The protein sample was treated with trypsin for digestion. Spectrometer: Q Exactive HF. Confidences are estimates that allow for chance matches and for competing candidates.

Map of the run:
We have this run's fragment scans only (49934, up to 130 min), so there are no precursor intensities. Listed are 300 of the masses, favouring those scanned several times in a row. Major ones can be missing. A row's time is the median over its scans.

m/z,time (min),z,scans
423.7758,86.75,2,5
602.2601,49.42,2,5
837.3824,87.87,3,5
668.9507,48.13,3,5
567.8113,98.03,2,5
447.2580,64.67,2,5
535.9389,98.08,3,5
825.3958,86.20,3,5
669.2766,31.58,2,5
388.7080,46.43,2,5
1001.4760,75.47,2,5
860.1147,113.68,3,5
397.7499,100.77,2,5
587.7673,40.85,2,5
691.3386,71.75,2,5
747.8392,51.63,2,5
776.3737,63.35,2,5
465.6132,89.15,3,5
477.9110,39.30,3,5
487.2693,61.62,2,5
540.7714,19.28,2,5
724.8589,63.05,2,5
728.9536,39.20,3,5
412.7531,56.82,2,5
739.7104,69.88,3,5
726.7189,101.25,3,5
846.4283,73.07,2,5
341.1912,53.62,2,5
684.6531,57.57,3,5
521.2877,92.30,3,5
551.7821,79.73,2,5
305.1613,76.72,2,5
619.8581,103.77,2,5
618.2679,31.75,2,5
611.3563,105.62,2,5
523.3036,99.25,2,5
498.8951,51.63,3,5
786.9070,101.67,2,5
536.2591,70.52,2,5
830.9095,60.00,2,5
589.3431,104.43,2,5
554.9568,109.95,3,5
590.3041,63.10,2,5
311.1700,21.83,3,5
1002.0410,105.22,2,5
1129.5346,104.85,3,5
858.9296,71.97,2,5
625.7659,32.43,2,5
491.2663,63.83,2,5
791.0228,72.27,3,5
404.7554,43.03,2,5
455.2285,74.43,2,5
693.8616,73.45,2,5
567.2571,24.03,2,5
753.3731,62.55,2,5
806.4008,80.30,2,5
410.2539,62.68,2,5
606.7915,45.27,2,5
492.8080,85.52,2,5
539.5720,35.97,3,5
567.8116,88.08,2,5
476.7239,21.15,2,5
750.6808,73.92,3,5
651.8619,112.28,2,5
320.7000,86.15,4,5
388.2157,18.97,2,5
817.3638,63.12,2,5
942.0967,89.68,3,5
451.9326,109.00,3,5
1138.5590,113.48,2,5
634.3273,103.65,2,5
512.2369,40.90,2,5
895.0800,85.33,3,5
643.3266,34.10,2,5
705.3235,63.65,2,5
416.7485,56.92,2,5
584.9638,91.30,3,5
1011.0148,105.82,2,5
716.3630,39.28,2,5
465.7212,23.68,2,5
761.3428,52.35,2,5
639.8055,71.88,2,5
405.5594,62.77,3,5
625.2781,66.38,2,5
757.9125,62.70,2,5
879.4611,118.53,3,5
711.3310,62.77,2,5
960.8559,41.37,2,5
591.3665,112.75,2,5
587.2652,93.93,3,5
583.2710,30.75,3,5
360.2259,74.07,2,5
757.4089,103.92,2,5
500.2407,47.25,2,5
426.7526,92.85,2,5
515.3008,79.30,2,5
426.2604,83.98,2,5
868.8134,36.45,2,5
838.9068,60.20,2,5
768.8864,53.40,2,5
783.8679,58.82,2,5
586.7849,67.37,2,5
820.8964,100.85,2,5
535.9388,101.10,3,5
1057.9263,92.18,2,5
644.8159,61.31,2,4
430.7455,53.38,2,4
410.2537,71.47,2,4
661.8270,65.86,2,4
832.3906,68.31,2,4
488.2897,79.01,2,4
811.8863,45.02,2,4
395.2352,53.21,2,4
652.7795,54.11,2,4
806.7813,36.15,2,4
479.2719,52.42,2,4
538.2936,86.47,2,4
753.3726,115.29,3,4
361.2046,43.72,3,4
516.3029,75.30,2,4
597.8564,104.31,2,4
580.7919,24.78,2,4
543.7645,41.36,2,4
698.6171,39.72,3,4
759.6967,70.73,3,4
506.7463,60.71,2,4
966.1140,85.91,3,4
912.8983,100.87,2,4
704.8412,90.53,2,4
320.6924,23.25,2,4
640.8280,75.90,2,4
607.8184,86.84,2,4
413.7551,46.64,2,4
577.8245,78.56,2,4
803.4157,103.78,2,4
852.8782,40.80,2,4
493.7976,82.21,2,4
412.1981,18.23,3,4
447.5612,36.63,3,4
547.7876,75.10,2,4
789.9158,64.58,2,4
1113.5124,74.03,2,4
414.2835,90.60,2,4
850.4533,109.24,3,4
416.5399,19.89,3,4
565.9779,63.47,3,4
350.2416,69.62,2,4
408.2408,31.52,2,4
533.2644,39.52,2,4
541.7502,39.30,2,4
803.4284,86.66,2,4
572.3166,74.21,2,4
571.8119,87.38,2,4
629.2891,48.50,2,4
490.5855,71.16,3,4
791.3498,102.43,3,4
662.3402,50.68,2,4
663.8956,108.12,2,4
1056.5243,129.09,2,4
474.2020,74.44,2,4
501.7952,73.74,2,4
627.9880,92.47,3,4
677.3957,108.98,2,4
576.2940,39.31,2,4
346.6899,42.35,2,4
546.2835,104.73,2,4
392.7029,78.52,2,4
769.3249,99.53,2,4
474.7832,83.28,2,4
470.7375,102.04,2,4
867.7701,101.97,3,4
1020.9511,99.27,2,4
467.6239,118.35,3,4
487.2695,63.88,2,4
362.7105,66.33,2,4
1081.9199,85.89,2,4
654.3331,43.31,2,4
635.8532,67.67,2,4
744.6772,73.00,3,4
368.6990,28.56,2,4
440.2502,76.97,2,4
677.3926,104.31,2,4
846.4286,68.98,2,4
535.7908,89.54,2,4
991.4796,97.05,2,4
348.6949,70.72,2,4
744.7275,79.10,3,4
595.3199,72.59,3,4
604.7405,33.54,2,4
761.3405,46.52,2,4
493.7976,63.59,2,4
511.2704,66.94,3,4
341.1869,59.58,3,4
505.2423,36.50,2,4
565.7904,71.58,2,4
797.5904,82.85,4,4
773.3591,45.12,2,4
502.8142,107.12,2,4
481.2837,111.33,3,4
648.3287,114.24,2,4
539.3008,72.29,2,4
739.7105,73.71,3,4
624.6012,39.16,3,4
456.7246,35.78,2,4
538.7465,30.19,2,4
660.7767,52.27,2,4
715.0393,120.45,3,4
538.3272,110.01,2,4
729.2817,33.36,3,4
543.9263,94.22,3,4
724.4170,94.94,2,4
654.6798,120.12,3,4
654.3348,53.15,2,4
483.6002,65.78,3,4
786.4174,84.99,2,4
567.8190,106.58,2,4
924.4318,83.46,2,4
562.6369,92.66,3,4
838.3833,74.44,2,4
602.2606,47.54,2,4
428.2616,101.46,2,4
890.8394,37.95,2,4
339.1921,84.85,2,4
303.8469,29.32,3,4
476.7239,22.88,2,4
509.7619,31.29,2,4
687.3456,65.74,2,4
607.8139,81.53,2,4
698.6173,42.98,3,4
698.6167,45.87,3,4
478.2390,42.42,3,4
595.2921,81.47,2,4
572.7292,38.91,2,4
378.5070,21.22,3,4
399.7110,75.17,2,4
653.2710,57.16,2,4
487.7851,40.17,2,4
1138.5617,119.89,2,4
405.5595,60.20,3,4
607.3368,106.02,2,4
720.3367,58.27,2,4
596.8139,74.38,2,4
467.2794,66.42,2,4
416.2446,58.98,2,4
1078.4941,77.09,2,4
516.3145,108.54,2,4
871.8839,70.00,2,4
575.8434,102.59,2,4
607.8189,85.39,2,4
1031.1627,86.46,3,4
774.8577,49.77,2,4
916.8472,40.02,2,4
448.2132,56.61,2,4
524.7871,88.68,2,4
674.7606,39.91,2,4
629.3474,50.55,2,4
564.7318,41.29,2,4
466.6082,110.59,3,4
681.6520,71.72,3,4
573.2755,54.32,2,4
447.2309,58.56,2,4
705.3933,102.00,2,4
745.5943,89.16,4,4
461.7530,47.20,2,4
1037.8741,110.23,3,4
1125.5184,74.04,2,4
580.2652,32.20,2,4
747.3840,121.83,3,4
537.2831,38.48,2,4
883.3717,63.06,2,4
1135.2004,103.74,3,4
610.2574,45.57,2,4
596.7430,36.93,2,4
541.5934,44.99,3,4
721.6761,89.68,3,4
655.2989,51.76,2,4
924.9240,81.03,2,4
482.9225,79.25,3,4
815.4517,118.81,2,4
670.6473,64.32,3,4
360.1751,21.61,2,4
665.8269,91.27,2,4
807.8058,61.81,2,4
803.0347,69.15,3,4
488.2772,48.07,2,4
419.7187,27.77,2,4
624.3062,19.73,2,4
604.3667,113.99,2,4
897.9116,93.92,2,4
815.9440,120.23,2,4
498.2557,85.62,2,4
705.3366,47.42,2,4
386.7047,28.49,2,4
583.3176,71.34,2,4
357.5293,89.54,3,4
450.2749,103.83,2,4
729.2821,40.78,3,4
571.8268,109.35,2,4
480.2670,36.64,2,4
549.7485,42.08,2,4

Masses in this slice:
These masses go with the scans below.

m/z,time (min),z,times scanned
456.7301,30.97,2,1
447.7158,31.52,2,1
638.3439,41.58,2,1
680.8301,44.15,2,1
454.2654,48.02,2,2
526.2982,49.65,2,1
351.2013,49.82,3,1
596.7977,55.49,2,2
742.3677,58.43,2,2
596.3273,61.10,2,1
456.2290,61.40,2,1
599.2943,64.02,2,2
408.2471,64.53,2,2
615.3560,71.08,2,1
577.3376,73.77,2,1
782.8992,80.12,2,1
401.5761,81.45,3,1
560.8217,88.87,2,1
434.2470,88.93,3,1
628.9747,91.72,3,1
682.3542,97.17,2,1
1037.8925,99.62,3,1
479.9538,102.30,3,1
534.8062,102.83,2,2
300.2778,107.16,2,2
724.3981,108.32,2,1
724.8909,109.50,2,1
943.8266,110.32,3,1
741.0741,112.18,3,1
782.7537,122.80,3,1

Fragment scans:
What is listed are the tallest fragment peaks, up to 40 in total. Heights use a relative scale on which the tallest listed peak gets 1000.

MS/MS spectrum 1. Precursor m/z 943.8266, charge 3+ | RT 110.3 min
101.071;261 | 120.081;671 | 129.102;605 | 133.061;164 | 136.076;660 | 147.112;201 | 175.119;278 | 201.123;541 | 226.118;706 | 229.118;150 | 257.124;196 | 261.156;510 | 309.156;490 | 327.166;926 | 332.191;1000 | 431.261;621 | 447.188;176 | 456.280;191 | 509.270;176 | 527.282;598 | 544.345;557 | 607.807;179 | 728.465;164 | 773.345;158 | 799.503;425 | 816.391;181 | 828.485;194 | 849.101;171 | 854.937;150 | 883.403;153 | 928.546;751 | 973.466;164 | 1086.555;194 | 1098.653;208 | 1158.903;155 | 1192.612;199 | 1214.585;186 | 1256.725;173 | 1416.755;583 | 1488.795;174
Interpreted peaks:
y(1) +K	147.112
y(2) +N	261.156
y(3) +A	332.191
y(4) +V	431.261
y(5) +L	544.345
y(7) +AL	728.465
y(8) +A	799.503
y(9) +E	928.546
y(11) +GL	1098.653
y(13) +GT	1256.725
y(14) +C(+57.02)	1416.755
b(2) +LS	201.123
b(5) +PQT	527.282
b(9)	973.466
b(10) +I	1086.555
y(1)-H2O	129.102
b(5)-H2O	509.270
PQ internal	226.118
DI internal	229.118
QQ internal	257.124
PQT-H2O internal	309.156
PQT internal	327.166
PAYD internal	447.188
immonium Q	101.071
immonium Y	136.076
Top hit: LSPQTPAYDIQQAC(+57.02)GTGLEAALLVANK - very likely, 90%

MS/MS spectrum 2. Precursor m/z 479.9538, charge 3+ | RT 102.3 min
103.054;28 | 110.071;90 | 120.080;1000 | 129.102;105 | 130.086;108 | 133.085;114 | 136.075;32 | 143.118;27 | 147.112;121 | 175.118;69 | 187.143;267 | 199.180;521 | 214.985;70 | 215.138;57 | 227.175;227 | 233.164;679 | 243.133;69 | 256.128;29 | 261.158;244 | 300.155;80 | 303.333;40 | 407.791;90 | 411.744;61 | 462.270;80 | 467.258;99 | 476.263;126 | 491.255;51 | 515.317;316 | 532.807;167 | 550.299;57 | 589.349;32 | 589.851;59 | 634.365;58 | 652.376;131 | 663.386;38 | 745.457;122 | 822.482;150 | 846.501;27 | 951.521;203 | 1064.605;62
Interpreted peaks:
y(1) +K	147.112
y(5)	515.317
y(6) +H	652.376
y(8) +GI	822.482
y(8)++	411.744
y(9) +E	951.521
y(9)++	476.263
y(10) +L	1064.605
y(10)++	532.807
y(11)++ +L	589.349
b(2) +FL	261.158
b(8)++	462.270
y(1)-H2O	129.102
y(1)-NH3	130.086
y(6)-H2O	634.365
y(9)-H2O++	467.258
a(2)	233.164
LL-CO internal	199.180
LE-CO internal	215.138
LL internal	227.175
LE internal	243.133
PSA internal	256.128
LEG internal	300.155
immonium H	110.071
immonium F	120.080
Top hit: FLLLEGIHPSALK - near certain, 99%

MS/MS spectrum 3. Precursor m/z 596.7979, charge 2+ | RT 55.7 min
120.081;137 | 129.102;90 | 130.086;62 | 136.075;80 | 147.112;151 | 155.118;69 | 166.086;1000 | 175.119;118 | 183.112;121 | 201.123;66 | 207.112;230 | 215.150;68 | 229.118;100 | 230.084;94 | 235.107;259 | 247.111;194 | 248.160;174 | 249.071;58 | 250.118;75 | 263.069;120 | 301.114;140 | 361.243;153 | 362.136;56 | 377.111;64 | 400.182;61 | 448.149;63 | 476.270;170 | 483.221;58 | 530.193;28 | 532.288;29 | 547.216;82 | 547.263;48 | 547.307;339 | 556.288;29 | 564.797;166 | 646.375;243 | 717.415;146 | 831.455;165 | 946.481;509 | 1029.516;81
Interpreted peaks:
y(1) +K	147.112
y(2) +T	248.160
y(3) +L	361.243
y(4) +D	476.270
y(5) +A	547.307
y(6) +V	646.375
y(7) +A	717.415
y(8) +N	831.455
y(9) +D	946.481
y(10)++ +M(+15.99)	547.263
b(2) +VM(+15.99)	247.111
b(3) +D	362.136
b(5) +NA	547.216
y(1)-H2O	129.102
y(1)-NH3	130.086
y(10)-CH4SO	1029.516
b(2)-CH4SO	183.112
b(5)-CH4SO	483.221
b(5)-NH3	530.193
parent-CH4SO++	564.797
DL-CO internal	201.123
DL internal	229.118
M(+15.99)D internal	263.069
DNA internal	301.114
M(+15.99)DN internal	377.111
DNAV internal	400.182
M(+15.99)DNA internal	448.149
Top hit: VM(+15.99)DNAVADLTK - near certain, 99%

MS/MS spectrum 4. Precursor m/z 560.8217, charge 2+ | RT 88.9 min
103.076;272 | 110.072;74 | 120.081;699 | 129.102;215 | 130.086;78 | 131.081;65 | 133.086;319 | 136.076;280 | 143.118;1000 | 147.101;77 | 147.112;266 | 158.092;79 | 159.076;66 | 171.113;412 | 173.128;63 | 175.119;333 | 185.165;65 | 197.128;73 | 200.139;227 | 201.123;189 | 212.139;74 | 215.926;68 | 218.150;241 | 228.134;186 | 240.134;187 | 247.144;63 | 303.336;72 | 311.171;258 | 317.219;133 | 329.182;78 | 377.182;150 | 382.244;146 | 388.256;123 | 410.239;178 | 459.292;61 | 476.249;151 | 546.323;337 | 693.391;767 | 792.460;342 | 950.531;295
Interpreted peaks:
y(1) +K	147.112
y(2) +A	218.150
y(3) +V	317.219
y(4) +A	388.256
y(5) +A	459.292
y(6) +S	546.323
y(7) +F	693.391
y(8) +V	792.460
y(10) +GT	950.531
b(2) +GL	171.113
b(3) +G	228.134
b(4) +T	329.182
y(1)-H2O	129.102
y(1)-NH3	130.086
y(2)-NH3	201.123
b(4)-H2O	311.171
b(5)-H2O	410.239
a(2)	143.118
a(3)	200.139
GT-CO internal	131.081
GT internal	159.076
VF internal	247.144
FSAA internal	377.182
immonium F	120.081
Top hit: GLGTVFSAAVAK - near certain, 99%

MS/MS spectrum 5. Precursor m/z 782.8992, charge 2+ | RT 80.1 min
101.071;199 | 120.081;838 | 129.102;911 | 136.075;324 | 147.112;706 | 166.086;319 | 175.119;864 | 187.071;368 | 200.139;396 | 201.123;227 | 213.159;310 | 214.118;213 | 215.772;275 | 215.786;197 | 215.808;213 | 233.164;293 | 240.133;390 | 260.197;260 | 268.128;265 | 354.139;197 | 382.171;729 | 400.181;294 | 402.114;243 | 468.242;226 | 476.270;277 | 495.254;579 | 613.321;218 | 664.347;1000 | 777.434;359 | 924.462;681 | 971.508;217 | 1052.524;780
Interpreted peaks:
y(1) +K	147.112
y(2) +I	260.197
y(4) +SE	476.270
y(6) +ST	664.347
y(7) +I	777.434
y(8) +M(+15.99)	924.462
y(9) +Q	1052.524
b(2) +EG	187.071
b(4) +VN	400.181
y(1)-H2O	129.102
b(3)-H2O	268.128
b(4)-H2O	382.171
b(5)-H2O	495.254
IS internal	201.123
VN internal	214.118
immonium Q	101.071
Top hit: EGVNIQM(+15.99)ISTSEIK - near certain, 99%

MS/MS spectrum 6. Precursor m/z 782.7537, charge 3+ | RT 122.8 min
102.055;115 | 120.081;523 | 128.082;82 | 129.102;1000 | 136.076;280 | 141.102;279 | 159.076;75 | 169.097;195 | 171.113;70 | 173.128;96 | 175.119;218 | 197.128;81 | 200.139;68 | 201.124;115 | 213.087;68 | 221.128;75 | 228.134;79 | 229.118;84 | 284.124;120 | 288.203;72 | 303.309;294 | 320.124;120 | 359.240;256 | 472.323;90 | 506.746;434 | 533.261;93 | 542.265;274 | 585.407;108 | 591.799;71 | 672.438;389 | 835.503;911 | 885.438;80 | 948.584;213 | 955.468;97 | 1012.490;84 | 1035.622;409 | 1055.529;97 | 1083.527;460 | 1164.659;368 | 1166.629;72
Interpreted peaks:
y(1) +R	175.119
y(2) +L	288.203
y(3) +A	359.240
y(4) +L	472.323
y(5) +I	585.407
y(6) +S	672.438
y(7) +Y	835.503
y(8) +I	948.584
y(9) +S	1035.622
y(10) +E	1164.659
b(10)	955.468
b(11) +G	1012.490
b(11)++	506.746
b(12) +A	1083.527
b(12)++	542.265
b(13)++ +V	591.799
b(12)-H2O++	533.261
a(12)	1055.529
TG internal	159.076
LG internal	171.113
SI-CO internal	173.128
SI internal	201.124
GAV internal	228.134
VE internal	229.118
immonium E	102.055
immonium Y	136.076
Top hit: SM(+15.99)TGHLLGAAGAVESIYSILALR - near certain, 98%

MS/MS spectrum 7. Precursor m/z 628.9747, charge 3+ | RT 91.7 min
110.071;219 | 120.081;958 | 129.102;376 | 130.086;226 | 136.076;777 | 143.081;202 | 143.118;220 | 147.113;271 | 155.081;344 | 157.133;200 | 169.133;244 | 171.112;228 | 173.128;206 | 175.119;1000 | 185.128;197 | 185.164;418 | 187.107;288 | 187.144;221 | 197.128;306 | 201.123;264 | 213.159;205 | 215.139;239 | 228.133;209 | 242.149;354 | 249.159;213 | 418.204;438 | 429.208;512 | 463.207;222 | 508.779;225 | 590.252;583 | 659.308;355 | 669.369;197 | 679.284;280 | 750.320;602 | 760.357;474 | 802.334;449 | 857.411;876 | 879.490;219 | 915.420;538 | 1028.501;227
Interpreted peaks:
y(1) +R	175.119
y(4) +AGD	418.204
y(6) +GD	590.252
y(8) +GL	760.357
y(9) +P	857.411
y(9)++	429.208
b(7)	802.334
b(8) +I	915.420
b(9) +L	1028.501
a(2)	215.139
GL-CO internal	143.118
PG internal	155.081
GL internal	171.112
GLG internal	228.133
immonium H	110.071
immonium Y	136.076
Top hit: ELDSHGYILPGLGDAGDR - very likely, 90%

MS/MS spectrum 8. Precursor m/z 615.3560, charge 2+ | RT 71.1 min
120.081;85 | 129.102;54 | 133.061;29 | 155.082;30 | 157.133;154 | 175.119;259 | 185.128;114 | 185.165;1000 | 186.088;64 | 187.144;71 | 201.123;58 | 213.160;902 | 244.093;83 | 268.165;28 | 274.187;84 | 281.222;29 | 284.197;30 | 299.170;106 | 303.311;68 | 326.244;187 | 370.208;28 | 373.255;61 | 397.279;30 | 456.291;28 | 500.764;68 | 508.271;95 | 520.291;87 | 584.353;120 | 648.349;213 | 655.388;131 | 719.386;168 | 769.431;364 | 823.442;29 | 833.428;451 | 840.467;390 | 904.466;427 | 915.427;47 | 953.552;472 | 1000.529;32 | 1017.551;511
Interpreted peaks:
y(1) +R	175.119
y(2) +V	274.187
y(3) +V	373.255
y(4) +M(+15.99)	520.291
y(5) +Q	648.349
y(6) +A	719.386
y(7) +N	833.428
y(8) +A	904.466
y(9) +L	1017.551
b(2) +LV	213.160
b(3) +L	326.244
b(4) +A	397.279
y(4)-CH4SO	456.291
y(5)-CH4SO	584.353
y(6)-CH4SO	655.388
y(7)-CH4SO	769.431
y(8)-CH4SO	840.467
y(9)-CH4SO	953.552
y(9)-NH3	1000.529
y(9)-NH3++	500.764
a(2)	185.165
LA-CO internal	157.133
LA internal	185.128
AN internal	186.088
VLA internal	284.197
LAN internal	299.170
LANA internal	370.208
Top hit: LVLANAQM(+15.99)VVR - near certain, 99%

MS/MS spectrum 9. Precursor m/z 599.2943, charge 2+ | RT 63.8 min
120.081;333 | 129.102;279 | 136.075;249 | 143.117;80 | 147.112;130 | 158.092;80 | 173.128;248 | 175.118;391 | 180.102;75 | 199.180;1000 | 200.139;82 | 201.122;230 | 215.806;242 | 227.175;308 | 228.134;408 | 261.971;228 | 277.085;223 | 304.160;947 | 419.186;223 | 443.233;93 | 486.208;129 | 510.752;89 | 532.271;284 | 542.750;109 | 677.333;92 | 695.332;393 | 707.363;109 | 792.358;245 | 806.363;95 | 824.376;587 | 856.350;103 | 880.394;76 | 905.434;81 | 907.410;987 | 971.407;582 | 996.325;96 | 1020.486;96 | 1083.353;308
Interpreted peaks:
y(1) +R	175.118
y(2) +E	304.160
y(3) +D	419.186
y(4) +L	532.271
y(5) +Y	695.332
y(6) +E	824.376
y(7) +M(+15.99)	971.407
y(7)++	486.208
y(8)++ +I	542.750
b(2) +II	227.175
y(1)-NH3	158.092
y(6)-H2O	806.363
y(7)-CH4SO	907.410
y(8)-CH4SO++	510.752
a(2)	199.180
M(+15.99)E internal	277.085
immonium Y	136.075
Top hit: IIM(+15.99)EYLDER - near certain, 99%

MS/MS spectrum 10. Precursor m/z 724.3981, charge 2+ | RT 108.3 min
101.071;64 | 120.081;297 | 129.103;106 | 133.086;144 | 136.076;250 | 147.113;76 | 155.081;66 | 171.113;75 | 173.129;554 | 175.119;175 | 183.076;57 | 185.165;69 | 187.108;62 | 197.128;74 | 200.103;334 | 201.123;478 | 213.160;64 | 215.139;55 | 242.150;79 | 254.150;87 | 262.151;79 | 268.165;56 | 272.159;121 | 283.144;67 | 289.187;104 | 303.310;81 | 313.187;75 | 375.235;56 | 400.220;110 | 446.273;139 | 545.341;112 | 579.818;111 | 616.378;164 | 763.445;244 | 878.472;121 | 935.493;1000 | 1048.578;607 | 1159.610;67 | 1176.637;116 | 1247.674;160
Interpreted peaks:
y(1) +R	175.119
y(2) +S	262.151
y(3) +L	375.235
y(4) +A	446.273
y(5) +V	545.341
y(6) +A	616.378
y(7) +F	763.445
y(8) +D	878.472
y(9) +G	935.493
y(10) +L	1048.578
y(11) +Q	1176.637
y(12) +A	1247.674
b(2) +SI	201.123
b(3) +A	272.159
b(4) +Q	400.220
y(11)-NH3	1159.610
y(11)-H2O++	579.818
b(3)-H2O	254.150
a(2)	173.129
LG internal	171.113
AQ internal	200.103
QL internal	242.150
IAQ internal	313.187
immonium Q	101.071
immonium F	120.081
Top hit: SIAQLGDFAVALSR - near certain, 99%

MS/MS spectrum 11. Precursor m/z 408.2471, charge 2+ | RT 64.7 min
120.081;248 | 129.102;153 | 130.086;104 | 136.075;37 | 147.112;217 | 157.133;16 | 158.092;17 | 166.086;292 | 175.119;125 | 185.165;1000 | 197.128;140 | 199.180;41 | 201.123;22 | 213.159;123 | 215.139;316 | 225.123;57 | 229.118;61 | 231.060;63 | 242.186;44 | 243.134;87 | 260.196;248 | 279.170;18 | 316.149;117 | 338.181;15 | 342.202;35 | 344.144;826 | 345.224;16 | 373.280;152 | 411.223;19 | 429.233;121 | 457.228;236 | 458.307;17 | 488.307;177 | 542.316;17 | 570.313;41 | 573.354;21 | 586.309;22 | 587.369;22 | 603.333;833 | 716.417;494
Interpreted peaks:
y(1) +K	147.112
y(2) +I	260.196
y(3) +L	373.280
y(4) +D	488.307
y(5) +N(+0.98)	603.333
y(6) +I	716.417
b(2) +VI	213.159
y(1)-H2O	129.102
y(1)-NH3	130.086
y(2)-H2O	242.186
y(5)-NH3	586.309
a(2)	185.165
IN(+0.98)-CO internal	201.123
IN(+0.98) internal	229.118
N(+0.98)D internal	231.060
DLI internal	342.202
IN(+0.98)D internal	344.144
IN(+0.98)DL internal	457.228
Top hit: VIN(+0.98)DLIK - very likely, 90%; alternatively VIN(+0.98)DLLK - long shot, 5%

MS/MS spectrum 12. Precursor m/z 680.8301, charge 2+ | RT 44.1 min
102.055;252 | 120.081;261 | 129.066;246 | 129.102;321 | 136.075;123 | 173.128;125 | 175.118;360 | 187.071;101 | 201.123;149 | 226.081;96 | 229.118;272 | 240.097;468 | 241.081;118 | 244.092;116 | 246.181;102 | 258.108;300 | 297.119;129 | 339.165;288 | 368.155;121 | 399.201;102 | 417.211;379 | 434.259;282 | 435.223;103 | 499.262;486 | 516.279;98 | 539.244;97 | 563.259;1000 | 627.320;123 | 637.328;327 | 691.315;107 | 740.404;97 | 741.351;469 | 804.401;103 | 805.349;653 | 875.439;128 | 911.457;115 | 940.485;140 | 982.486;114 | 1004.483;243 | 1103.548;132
Interpreted peaks:
y(1) +R	175.118
y(5)	563.259
y(6) +Q	691.315
y(7) +L	804.401
y(8) +A	875.439
y(9) +E	1004.483
y(10) +V	1103.548
b(2) +EQ	258.108
y(5)-CH4SO	499.262
y(6)-CH4SO	627.320
y(7)-CH4SO	740.404
y(9)-CH4SO	940.485
b(2)-H2O	240.097
b(2)-NH3	241.081
b(3)-H2O	339.165
b(5)-H2O	539.244
a(1)	102.055
Top hit: EQVEALQPGM(+15.99)SR - near certain, 98%

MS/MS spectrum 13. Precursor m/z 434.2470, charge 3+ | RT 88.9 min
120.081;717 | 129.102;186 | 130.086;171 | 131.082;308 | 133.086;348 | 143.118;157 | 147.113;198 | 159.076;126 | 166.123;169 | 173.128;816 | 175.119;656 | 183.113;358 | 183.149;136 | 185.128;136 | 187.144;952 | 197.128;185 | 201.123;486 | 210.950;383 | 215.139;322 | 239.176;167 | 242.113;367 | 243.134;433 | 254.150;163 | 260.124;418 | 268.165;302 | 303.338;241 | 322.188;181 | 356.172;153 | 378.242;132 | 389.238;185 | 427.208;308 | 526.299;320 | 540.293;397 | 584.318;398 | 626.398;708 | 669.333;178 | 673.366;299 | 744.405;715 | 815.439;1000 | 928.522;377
Interpreted peaks:
y(1) +K	147.113
y(3) +IE	389.238
y(4) +H	526.299
y(5) +F	673.366
y(6) +A	744.405
y(7) +A	815.439
y(8) +L	928.522
b(2) +LS	201.123
y(1)-H2O	129.102
y(1)-NH3	130.086
b(2)-H2O	183.113
b(3)-H2O	254.150
a(2)	173.128
SA-CO internal	131.082
SA internal	159.076
LA internal	185.128
TL-CO internal	187.144
TL-H2O internal	197.128
TL internal	215.139
SAT-H2O internal	242.113
IE internal	243.134
SAT internal	260.124
AFH internal	356.172
AAFH internal	427.208
immonium F	120.081
Top hit: LSATLAAFHIEK - near certain, 99%

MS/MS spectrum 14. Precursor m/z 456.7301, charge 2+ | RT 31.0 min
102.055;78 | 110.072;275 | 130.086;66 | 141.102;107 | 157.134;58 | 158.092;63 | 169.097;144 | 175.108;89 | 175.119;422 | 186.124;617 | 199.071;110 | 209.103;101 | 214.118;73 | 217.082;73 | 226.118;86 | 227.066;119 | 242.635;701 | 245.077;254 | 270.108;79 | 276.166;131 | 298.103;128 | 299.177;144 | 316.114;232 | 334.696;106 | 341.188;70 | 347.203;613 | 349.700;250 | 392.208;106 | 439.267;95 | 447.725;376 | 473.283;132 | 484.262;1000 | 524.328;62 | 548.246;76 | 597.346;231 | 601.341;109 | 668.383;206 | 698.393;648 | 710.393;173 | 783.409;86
Interpreted peaks:
y(1) +R	175.119
y(2) +T	276.166
y(3) +A	347.203
y(4) +H	484.262
y(4)++	242.635
y(5) +L	597.346
y(5)++	299.177
y(6) +A	668.383
y(6)++	334.696
y(7) +D	783.409
y(7)++	392.208
b(2) +ED	245.077
b(3) +A	316.114
y(1)-NH3	158.092
b(2)-H2O	227.066
b(3)-H2O	298.103
b(5)-H2O	548.246
a(1)	102.055
a(2)	217.082
parent-H2O++	447.725
HA internal	209.103
immonium H	110.072
Top hit: EDALHATR - near certain, 99%

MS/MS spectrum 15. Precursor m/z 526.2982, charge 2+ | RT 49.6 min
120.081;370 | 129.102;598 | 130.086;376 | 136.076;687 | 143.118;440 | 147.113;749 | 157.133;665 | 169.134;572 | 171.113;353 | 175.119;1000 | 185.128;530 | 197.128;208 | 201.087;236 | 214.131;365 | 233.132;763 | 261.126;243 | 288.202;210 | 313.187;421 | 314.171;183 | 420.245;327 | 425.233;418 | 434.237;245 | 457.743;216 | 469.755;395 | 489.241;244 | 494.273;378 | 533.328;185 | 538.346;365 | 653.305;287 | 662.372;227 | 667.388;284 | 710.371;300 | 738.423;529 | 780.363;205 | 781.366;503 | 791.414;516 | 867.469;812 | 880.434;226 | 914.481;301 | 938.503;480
Interpreted peaks:
y(1) +R	175.119
y(2) +I	288.202
y(4) +HL	538.346
y(5) +E	667.388
y(6) +A	738.423
y(7) +E	867.469
y(7)++	434.237
y(8) +A	938.503
y(8)++	469.755
b(2) +LA	185.128
b(3) +E	314.171
y(7)-H2O++	425.233
a(2)	157.133
Top hit: LAEAEHLIR - near certain, 99%
Looks chimeric with: M(+15.99)LEEISSVK, 2+, precursor 526.27. Ions: y(1) 147.113, b(2) 261.126, y(4) 420.245, y(5) 533.328, y(6) 662.372, y(7) 791.414

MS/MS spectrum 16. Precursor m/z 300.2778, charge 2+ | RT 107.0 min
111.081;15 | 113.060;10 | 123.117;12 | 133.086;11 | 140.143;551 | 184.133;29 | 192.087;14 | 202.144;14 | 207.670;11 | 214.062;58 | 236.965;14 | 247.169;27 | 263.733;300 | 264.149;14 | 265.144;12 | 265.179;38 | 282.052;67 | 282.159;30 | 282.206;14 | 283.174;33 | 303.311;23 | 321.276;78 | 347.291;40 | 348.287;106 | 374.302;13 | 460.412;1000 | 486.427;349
Interpreted peaks: none made
Top hit: no peptide assigned

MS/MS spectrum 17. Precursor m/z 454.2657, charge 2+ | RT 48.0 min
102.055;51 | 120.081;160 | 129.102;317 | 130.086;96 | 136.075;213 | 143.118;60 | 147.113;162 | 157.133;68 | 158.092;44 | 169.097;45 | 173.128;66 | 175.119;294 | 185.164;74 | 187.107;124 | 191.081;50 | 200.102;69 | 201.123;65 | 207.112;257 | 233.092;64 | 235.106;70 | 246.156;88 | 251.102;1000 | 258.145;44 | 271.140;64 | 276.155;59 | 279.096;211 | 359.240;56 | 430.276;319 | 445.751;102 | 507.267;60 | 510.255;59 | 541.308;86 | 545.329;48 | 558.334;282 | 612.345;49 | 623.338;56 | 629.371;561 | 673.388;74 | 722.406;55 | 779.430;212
Interpreted peaks:
y(1) +K	147.113
y(2) +E	276.155
y(4) +SF	510.255
y(5) +I	623.338
y(6) +V	722.406
y(7) +G	779.430
y(1)-H2O	129.102
y(1)-NH3	130.086
y(2)-H2O	258.145
b(2)-NH3	169.097
parent-NH3++	445.751
immonium E	102.055
immonium F	120.081
Top hit: KGVISFEK - near certain, 99%

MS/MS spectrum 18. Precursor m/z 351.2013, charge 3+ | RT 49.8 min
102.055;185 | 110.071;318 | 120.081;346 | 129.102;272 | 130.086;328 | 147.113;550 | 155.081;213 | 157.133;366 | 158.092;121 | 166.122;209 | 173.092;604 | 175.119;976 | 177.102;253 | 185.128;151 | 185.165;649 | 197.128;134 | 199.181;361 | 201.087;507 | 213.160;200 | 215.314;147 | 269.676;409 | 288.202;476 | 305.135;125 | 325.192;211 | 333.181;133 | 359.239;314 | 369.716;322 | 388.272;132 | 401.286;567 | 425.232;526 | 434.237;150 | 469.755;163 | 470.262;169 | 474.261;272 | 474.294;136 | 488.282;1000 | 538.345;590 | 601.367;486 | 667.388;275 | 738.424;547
The same neutral mass as scan 15, at another charge and at about the same time. The peaks in common include that scan's b(2), y(1), y(2), y(4), y(5), y(6), y(7)++ and y(8)++.
Interpreted peaks:
y(1) +R	175.119
y(2) +I	288.202
y(3) +L	401.286
y(4) +H	538.345
y(4)++	269.676
y(5) +E	667.388
y(6) +A	738.424
y(6)++	369.716
y(7)++ +E	434.237
y(8)++ +A	469.755
b(2) +LA	185.128
y(1)-NH3	158.092
y(5)-H2O++	325.192
y(7)-H2O++	425.232
a(2)	157.133
AE-CO internal	173.092
AE internal	201.087
immonium E	102.055
immonium H	110.071
Top hit: LAEAEHLIR - near certain, 99%

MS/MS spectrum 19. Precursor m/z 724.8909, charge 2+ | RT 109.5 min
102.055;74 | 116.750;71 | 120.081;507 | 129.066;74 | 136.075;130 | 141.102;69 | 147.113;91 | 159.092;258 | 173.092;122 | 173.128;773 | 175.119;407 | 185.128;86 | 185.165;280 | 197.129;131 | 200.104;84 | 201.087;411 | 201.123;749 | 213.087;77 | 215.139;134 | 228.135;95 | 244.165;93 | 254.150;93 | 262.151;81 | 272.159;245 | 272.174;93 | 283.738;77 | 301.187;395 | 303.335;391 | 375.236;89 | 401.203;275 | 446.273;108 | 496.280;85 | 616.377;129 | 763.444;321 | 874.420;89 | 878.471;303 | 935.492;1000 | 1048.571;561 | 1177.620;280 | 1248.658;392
Compared with scan 10, this peptide measures about 0.99 Da heavier. Shared peaks include that scan's y(2), y(3), y(4), y(6), y(7), y(8), y(9) and y(10). Moved by the same mass: that scan's b(4) to 401.203, y(11) to 1177.620, y(12) to 1248.658.
Interpreted peaks:
y(1) +R	175.119
y(2) +S	262.151
y(3) +L	375.236
y(4) +A	446.273
y(6) +AV	616.377
y(7) +F	763.444
y(8) +D	878.471
y(9) +G	935.492
y(10) +L	1048.571
y(11) +Q(+0.98)	1177.620
y(12) +A	1248.658
b(2) +SI	201.123
b(3) +A	272.159
b(4) +Q(+0.98)	401.203
b(3)-H2O	254.150
b(5)-H2O	496.280
a(2)	173.128
a(3)	244.165
AQ(+0.98)-CO internal	173.092
IA internal	185.128
AQ(+0.98) internal	201.087
immonium F	120.081
Top hit: SIAQ(+0.98)LGDFAVALSR - near certain, 99%

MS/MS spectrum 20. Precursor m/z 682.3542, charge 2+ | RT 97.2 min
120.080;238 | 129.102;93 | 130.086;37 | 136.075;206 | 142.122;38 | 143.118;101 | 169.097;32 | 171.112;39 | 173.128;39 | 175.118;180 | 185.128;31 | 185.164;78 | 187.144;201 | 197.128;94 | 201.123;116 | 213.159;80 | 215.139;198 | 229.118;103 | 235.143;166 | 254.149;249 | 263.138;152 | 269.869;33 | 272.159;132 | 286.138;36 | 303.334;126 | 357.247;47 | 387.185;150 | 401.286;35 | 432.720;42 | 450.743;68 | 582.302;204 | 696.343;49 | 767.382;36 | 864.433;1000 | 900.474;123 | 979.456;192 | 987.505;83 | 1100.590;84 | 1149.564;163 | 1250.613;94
Interpreted peaks:
y(1) +R	175.118
y(4) +P(+15.99)FF	582.302
y(5) +N	696.343
y(6) +A	767.382
y(7) +P	864.433
y(7)++	432.720
y(8) +D	979.456
y(10) +GL	1149.564
y(11) +T	1250.613
b(2) +IT	215.139
b(3) +G	272.159
b(2)-H2O	197.128
b(3)-H2O	254.149
a(2)	187.144
GL-CO internal	143.118
PA internal	169.097
GL internal	171.112
LD-CO internal	201.123
LD internal	229.118
GLD internal	286.138
TGLD internal	387.185
immonium F	120.080
Top hit: ITGLDPANP(+15.99)FFR - likely, 70%

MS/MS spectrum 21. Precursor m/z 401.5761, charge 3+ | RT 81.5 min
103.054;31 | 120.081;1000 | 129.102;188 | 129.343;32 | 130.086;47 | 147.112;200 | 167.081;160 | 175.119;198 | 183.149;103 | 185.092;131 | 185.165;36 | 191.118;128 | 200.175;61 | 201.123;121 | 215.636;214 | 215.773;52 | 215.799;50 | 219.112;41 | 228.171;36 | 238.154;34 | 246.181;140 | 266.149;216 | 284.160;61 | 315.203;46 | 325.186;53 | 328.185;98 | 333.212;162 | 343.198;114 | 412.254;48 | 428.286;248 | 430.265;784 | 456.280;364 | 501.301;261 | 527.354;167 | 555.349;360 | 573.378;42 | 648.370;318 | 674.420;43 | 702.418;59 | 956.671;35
Interpreted peaks:
y(1) +K	147.112
y(2) +V	246.181
y(3) +S	333.212
y(4) +P	430.265
y(4)++	215.636
y(5) +A	501.301
y(6) +F	648.370
b(2) +KV	228.171
b(3) +D	343.198
b(4) +L	456.280
b(5) +V	555.349
b(6) +F	702.418
y(1)-H2O	129.102
y(1)-NH3	130.086
y(4)-H2O	412.254
b(3)-H2O	325.186
a(2)	200.175
a(3)	315.203
a(4)	428.286
a(5)	527.354
a(6)	674.420
PS-H2O internal	167.081
PS internal	185.092
FA-CO internal	191.118
FA internal	219.112
PSV-H2O internal	266.149
PSV internal	284.160
VDL internal	328.185
immonium F	120.081
Top hit: KVDLVFAPSVK - near certain, 99%

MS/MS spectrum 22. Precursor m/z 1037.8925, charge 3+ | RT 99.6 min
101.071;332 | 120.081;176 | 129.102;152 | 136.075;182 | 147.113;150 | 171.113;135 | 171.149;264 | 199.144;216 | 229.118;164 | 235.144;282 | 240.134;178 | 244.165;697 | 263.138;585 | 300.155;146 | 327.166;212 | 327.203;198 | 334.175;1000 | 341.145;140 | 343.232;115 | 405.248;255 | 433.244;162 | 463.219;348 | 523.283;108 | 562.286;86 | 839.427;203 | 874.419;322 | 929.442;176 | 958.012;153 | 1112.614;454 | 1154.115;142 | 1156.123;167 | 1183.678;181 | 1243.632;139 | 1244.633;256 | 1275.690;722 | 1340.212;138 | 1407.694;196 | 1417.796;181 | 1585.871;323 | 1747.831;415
Interpreted peaks:
y(1) +K	147.113
y(2) +P	244.165
y(3) +V	343.232
y(12)	1183.678
y(14) +PH	1417.796
y(16) +PA	1585.871
y(20)++	958.012
y(23)++ +PVI	1112.614
y(24)++ +S	1156.123
y(27)++ +PAA	1275.690
y(28)++ +E	1340.212
b(2) +VY	263.138
b(3) +A	334.175
b(4) +V	433.244
b(5) +E	562.286
y(1)-H2O	129.102
a(2)	235.144
a(4)	405.248
AV internal	171.113
VE internal	229.118
PAA internal	240.134
AVE internal	300.155
PAAS internal	327.166
YAVE internal	463.219
PAASPV internal	523.283
immonium Q	101.071
immonium F	120.081
immonium Y	136.075
Top hit: VYAVEPAASPVISGGQPAPHPIQGIGAGFVPK - very likely, 90%

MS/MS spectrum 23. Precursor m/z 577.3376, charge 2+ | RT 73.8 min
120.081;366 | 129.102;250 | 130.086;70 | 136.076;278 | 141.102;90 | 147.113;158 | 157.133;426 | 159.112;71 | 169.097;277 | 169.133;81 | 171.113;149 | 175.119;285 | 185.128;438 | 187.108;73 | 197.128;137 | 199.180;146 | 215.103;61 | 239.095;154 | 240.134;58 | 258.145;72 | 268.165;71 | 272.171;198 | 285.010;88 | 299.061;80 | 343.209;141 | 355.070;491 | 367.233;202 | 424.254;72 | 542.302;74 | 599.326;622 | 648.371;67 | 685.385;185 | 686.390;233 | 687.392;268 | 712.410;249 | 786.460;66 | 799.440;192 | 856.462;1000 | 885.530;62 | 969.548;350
Interpreted peaks:
y(1) +R	175.119
y(2) +P	272.171
y(3) +A	343.209
y(5) +QA	542.302
y(6) +G	599.326
y(7) +L	712.410
y(8) +S	799.440
y(9) +G	856.462
y(10) +I	969.548
b(2) +AL	185.128
b(5)-H2O	424.254
a(2)	157.133
AP-CO internal	141.102
AP internal	169.097
IG internal	171.113
AAP internal	240.134
IGS internal	258.145
Top hit: ALIGSLGQAAPR - near certain, 99%

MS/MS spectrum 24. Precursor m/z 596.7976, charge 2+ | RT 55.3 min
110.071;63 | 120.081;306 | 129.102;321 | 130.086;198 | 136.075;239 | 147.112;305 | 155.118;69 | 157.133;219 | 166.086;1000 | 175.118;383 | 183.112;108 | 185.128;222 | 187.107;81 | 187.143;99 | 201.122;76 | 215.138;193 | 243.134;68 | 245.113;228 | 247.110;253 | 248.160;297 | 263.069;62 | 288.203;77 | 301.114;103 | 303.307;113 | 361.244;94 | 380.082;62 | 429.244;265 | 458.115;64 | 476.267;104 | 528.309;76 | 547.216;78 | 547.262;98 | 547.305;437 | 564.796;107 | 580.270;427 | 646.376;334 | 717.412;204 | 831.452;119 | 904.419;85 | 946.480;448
Same precursor as scan 3 and at about the same time. Recurring here: that scan's y(3), y(4), y(5), y(6), y(7), y(8), y(9) and y(10)++.
Interpreted peaks:
y(1) +K	147.112
y(2) +T	248.160
y(3) +L	361.244
y(4) +D	476.267
y(5) +A	547.305
y(6) +V	646.376
y(7) +A	717.412
y(8) +N	831.452
y(9) +D	946.480
y(10)++ +M(+15.99)	547.262
b(2) +VM(+15.99)	247.110
b(5) +DNA	547.216
y(1)-H2O	129.102
y(1)-NH3	130.086
b(2)-CH4SO	183.112
parent-CH4SO++	564.796
DNA internal	301.114
Top hit: VM(+15.99)DNAVADLTK - near certain, 99%

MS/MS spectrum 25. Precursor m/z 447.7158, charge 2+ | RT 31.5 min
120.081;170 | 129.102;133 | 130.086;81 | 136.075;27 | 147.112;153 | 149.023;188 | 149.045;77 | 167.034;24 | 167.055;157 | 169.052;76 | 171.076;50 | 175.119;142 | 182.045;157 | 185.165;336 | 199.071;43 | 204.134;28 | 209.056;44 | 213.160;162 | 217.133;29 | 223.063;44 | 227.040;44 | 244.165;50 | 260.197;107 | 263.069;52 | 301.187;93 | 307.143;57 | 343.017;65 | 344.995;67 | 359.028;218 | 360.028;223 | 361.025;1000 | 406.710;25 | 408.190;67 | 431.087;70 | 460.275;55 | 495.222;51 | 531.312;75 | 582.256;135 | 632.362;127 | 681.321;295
Interpreted peaks:
y(1) +K	147.112
y(2) +L	260.197
y(4) +AE	460.275
y(5) +A	531.312
y(6) +T	632.362
b(2) +DM(+15.99)	263.069
y(1)-H2O	129.102
y(1)-NH3	130.086
b(2)-CH4SO	199.071
Top hit: DM(+15.99)TAAELK - very likely, 90%

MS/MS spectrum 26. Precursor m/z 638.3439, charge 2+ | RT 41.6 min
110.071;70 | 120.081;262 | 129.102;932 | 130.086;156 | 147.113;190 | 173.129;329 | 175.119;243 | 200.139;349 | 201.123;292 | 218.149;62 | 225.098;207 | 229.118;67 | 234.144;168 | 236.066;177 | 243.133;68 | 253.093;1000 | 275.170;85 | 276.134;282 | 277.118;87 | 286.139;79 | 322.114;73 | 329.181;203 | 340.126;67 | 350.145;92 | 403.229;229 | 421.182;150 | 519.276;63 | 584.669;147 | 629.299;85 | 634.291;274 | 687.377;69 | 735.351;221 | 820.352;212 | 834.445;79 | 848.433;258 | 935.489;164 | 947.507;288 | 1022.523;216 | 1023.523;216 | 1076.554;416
Interpreted peaks:
y(1) +K	147.113
y(2) +S	234.144
y(5) +GDI	519.276
y(7) +TN(+0.98)	735.351
y(8) +L	848.433
y(9) +V	947.507
y(10) +E	1076.554
b(2) +AK	200.139
b(3) +E	329.181
y(1)-H2O	129.102
y(1)-NH3	130.086
GDI internal	286.139
Top hit: AKEVLTN(+0.98)GDISK - near certain, 98%

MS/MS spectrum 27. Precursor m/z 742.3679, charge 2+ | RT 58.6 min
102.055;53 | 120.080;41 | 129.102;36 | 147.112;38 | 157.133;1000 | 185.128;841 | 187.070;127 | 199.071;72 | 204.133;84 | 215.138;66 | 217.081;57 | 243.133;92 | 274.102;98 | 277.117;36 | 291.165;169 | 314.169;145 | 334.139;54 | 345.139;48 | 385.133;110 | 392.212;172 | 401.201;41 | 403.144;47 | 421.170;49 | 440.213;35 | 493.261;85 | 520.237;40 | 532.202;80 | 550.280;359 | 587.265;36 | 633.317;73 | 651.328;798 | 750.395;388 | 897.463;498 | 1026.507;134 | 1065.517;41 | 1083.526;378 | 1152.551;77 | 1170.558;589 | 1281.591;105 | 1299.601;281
Interpreted peaks:
y(1) +K	147.112
y(2) +G	204.133
y(3) +S	291.165
y(4) +T	392.212
y(5) +T	493.261
y(6) +G	550.280
y(7) +T	651.328
y(8) +V	750.395
y(9) +F	897.463
y(10) +E	1026.507
y(11) +G	1083.526
y(12) +S	1170.558
y(13) +E	1299.601
b(2) +AL	185.128
b(3) +E	314.169
b(4) +S	401.201
b(6) +GE	587.265
y(1)-H2O	129.102
y(7)-H2O	633.317
y(11)-H2O	1065.517
y(12)-H2O	1152.551
y(13)-H2O	1281.591
b(5)-H2O	440.213
a(2)	157.133
GE internal	187.070
ES-H2O internal	199.071
LE-CO internal	215.138
ES internal	217.081
LE internal	243.133
ESG internal	274.102
EF internal	277.117
GEF internal	334.139
ESGE internal	403.144
SGEF internal	421.170
immonium E	102.055
immonium F	120.080
Top hit: ALESGEFVTGTTSGK - near certain, 99%

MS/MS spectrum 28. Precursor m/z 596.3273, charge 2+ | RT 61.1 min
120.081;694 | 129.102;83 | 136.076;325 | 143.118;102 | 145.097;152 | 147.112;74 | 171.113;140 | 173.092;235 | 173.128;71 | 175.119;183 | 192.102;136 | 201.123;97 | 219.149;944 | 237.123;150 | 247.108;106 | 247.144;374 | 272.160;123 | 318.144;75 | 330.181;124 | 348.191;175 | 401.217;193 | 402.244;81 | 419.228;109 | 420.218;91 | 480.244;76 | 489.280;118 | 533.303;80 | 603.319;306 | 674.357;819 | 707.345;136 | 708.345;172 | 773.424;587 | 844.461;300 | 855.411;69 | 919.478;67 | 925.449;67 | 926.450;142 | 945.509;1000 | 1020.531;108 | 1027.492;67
Interpreted peaks:
y(1) +R	175.119
y(4) +GIG	402.244
y(5) +S	489.280
y(6) +N	603.319
y(7) +A	674.357
y(8) +V	773.424
y(9) +A	844.461
y(10) +T	945.509
b(2) +FV	247.144
b(3) +T	348.191
b(4) +A	419.228
b(3)-H2O	330.181
b(4)-H2O	401.217
a(2)	219.149
AV-CO internal	143.118
TA-CO internal	145.097
AV internal	171.113
TA internal	173.092
VT-CO internal	173.128
VT internal	201.123
VTA internal	272.160
immonium F	120.081
Top hit: FVTAVANSGIGR - near certain, 99%

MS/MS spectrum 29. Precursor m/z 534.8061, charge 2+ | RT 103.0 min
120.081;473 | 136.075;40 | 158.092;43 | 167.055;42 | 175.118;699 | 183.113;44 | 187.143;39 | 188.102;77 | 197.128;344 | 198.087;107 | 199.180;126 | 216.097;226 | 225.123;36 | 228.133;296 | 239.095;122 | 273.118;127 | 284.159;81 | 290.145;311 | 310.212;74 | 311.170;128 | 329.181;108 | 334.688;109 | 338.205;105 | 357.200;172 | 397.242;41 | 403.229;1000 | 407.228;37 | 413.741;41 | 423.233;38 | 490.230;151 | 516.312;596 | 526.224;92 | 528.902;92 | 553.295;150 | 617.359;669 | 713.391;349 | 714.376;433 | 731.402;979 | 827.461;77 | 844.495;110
Interpreted peaks:
y(1) +R	175.118
y(2) +D	290.145
y(3) +I	403.229
y(4) +I	516.312
y(5) +T	617.359
y(6) +N	731.402
b(2) +(-17.03)-QI	225.123
b(3) +I	338.205
b(5) +NT	553.295
y(1)-NH3	158.092
y(2)-NH3	273.118
y(6)-H2O	713.391
y(6)-NH3	714.376
y(6)-H2O++	357.200
y(7)-NH3	827.461
y(7)-H2O++	413.741
a(2)	197.128
a(3)	310.212
NT-CO internal	188.102
NT-H2O internal	198.087
NT internal	216.097
IN internal	228.133
INT-H2O internal	311.170
INT internal	329.181
Top hit: (-17.03)-QIINTIIDR - near certain, 99%

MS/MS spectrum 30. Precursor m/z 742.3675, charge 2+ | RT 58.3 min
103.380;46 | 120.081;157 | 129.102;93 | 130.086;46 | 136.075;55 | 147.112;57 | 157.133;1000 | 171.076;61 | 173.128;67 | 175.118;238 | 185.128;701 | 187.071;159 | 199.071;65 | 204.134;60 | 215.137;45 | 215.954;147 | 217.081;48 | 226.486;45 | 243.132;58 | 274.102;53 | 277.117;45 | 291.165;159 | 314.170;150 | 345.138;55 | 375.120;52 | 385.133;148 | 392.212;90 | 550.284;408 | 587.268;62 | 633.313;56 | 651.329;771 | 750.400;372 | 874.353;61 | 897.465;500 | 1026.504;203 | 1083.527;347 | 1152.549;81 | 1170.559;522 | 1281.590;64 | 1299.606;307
The same precursor as scan 27 and at about the same time. The peaks in common include scan 27's y(6), y(7), y(8), y(9), y(10), y(11), y(12) and y(13).
Interpreted peaks:
y(1) +K	147.112
y(2) +G	204.134
y(3) +S	291.165
y(4) +T	392.212
y(6) +GT	550.284
y(7) +T	651.329
y(8) +V	750.400
y(9) +F	897.465
y(10) +E	1026.504
y(11) +G	1083.527
y(12) +S	1170.559
y(13) +E	1299.606
b(2) +AL	185.128
b(3) +E	314.170
b(6) +SGE	587.268
y(1)-H2O	129.102
y(1)-NH3	130.086
y(7)-H2O	633.313
y(12)-H2O	1152.549
y(13)-H2O	1281.590
a(2)	157.133
GE internal	187.071
ES-H2O internal	199.071
LE-CO internal	215.137
ES internal	217.081
LE internal	243.132
ESG internal	274.102
EF internal	277.117
immonium F	120.081
Top hit: ALESGEFVTGTTSGK - near certain, 99%

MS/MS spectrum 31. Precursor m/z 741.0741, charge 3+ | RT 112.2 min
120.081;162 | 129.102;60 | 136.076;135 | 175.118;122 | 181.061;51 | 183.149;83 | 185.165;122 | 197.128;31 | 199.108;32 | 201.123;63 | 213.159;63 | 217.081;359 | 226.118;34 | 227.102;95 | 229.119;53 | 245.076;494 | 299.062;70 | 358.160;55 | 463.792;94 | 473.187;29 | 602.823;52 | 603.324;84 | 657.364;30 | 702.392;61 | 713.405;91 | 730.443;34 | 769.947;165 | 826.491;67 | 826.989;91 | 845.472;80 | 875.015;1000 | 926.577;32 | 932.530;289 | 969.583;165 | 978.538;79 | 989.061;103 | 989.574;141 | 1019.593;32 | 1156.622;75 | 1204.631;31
Interpreted peaks:
y(1) +R	175.118
y(6)	730.443
y(7) +D	845.472
y(10) +PVD	1156.622
y(12)++ +LR	713.405
y(13)++ +L	769.947
y(14)++ +I	826.491
y(15)++ +P	875.015
y(16)++ +D	932.530
b(2) +DE	245.076
b(3) +I	358.160
b(4) +D	473.187
a(2)	217.081
PV internal	197.128
TV internal	201.123
ID internal	229.119
y(14)++ 13C	826.989
Top hit: DEIDPILLRPVDDLELTVR - near certain, 99%

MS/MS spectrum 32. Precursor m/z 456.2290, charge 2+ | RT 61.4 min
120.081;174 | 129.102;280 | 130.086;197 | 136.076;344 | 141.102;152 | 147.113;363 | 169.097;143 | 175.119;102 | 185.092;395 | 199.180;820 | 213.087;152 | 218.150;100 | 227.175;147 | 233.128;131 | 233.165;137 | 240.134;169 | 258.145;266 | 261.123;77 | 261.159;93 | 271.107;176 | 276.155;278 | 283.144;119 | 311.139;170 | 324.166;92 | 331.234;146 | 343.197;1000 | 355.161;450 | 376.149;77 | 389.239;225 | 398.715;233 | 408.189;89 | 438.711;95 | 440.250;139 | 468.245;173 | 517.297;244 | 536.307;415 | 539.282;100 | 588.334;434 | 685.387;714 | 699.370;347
Interpreted peaks:
y(1) +K	147.113
y(2) +E	276.155
y(3) +I	389.239
y(4) +F	536.307
y(5) +Y	699.370
y(6)++ +P	398.715
b(2) +DP	213.087
b(3) +Y	376.149
y(1)-H2O	129.102
y(1)-NH3	130.086
y(2)-H2O	258.145
a(2)	185.092
PYF internal	408.189
immonium F	120.081
immonium Y	136.076
Top hit: DPYFIEK - near certain, 99%

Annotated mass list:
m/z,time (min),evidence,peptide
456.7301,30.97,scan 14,EDALHATR
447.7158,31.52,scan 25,DM(+15.99)TAAELK
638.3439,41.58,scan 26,AKEVLTN(+0.98)GDISK
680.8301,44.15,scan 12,EQVEALQPGM(+15.99)SR
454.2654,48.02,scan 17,KGVISFEK
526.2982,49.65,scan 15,LAEAEHLIR
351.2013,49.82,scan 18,LAEAEHLIR
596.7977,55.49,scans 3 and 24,VM(+15.99)DNAVADLTK
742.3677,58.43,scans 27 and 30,ALESGEFVTGTTSGK
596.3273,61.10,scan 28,FVTAVANSGIGR
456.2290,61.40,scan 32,DPYFIEK
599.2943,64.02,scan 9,IIM(+15.99)EYLDER
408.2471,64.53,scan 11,VIN(+0.98)DLIK
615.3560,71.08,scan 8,LVLANAQM(+15.99)VVR
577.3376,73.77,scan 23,ALIGSLGQAAPR
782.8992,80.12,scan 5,EGVNIQM(+15.99)ISTSEIK
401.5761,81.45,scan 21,KVDLVFAPSVK
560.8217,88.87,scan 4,GLGTVFSAAVAK
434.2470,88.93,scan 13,LSATLAAFHIEK
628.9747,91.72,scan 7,ELDSHGYILPGLGDAGDR
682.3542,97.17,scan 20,ITGLDPANP(+15.99)FFR (uncertain)
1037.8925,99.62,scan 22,VYAVEPAASPVISGGQPAPHPIQGIGAGFVPK
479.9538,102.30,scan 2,FLLLEGIHPSALK
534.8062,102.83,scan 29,(-17.03)-QIINTIIDR
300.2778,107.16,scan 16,not assigned
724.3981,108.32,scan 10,SIAQLGDFAVALSR
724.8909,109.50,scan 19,SIAQ(+0.98)LGDFAVALSR
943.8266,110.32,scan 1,LSPQTPAYDIQQAC(+57.02)GTGLEAALLVANK
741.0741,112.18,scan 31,DEIDPILLRPVDDLELTVR
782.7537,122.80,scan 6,SM(+15.99)TGHLLGAAGAVESIYSILALR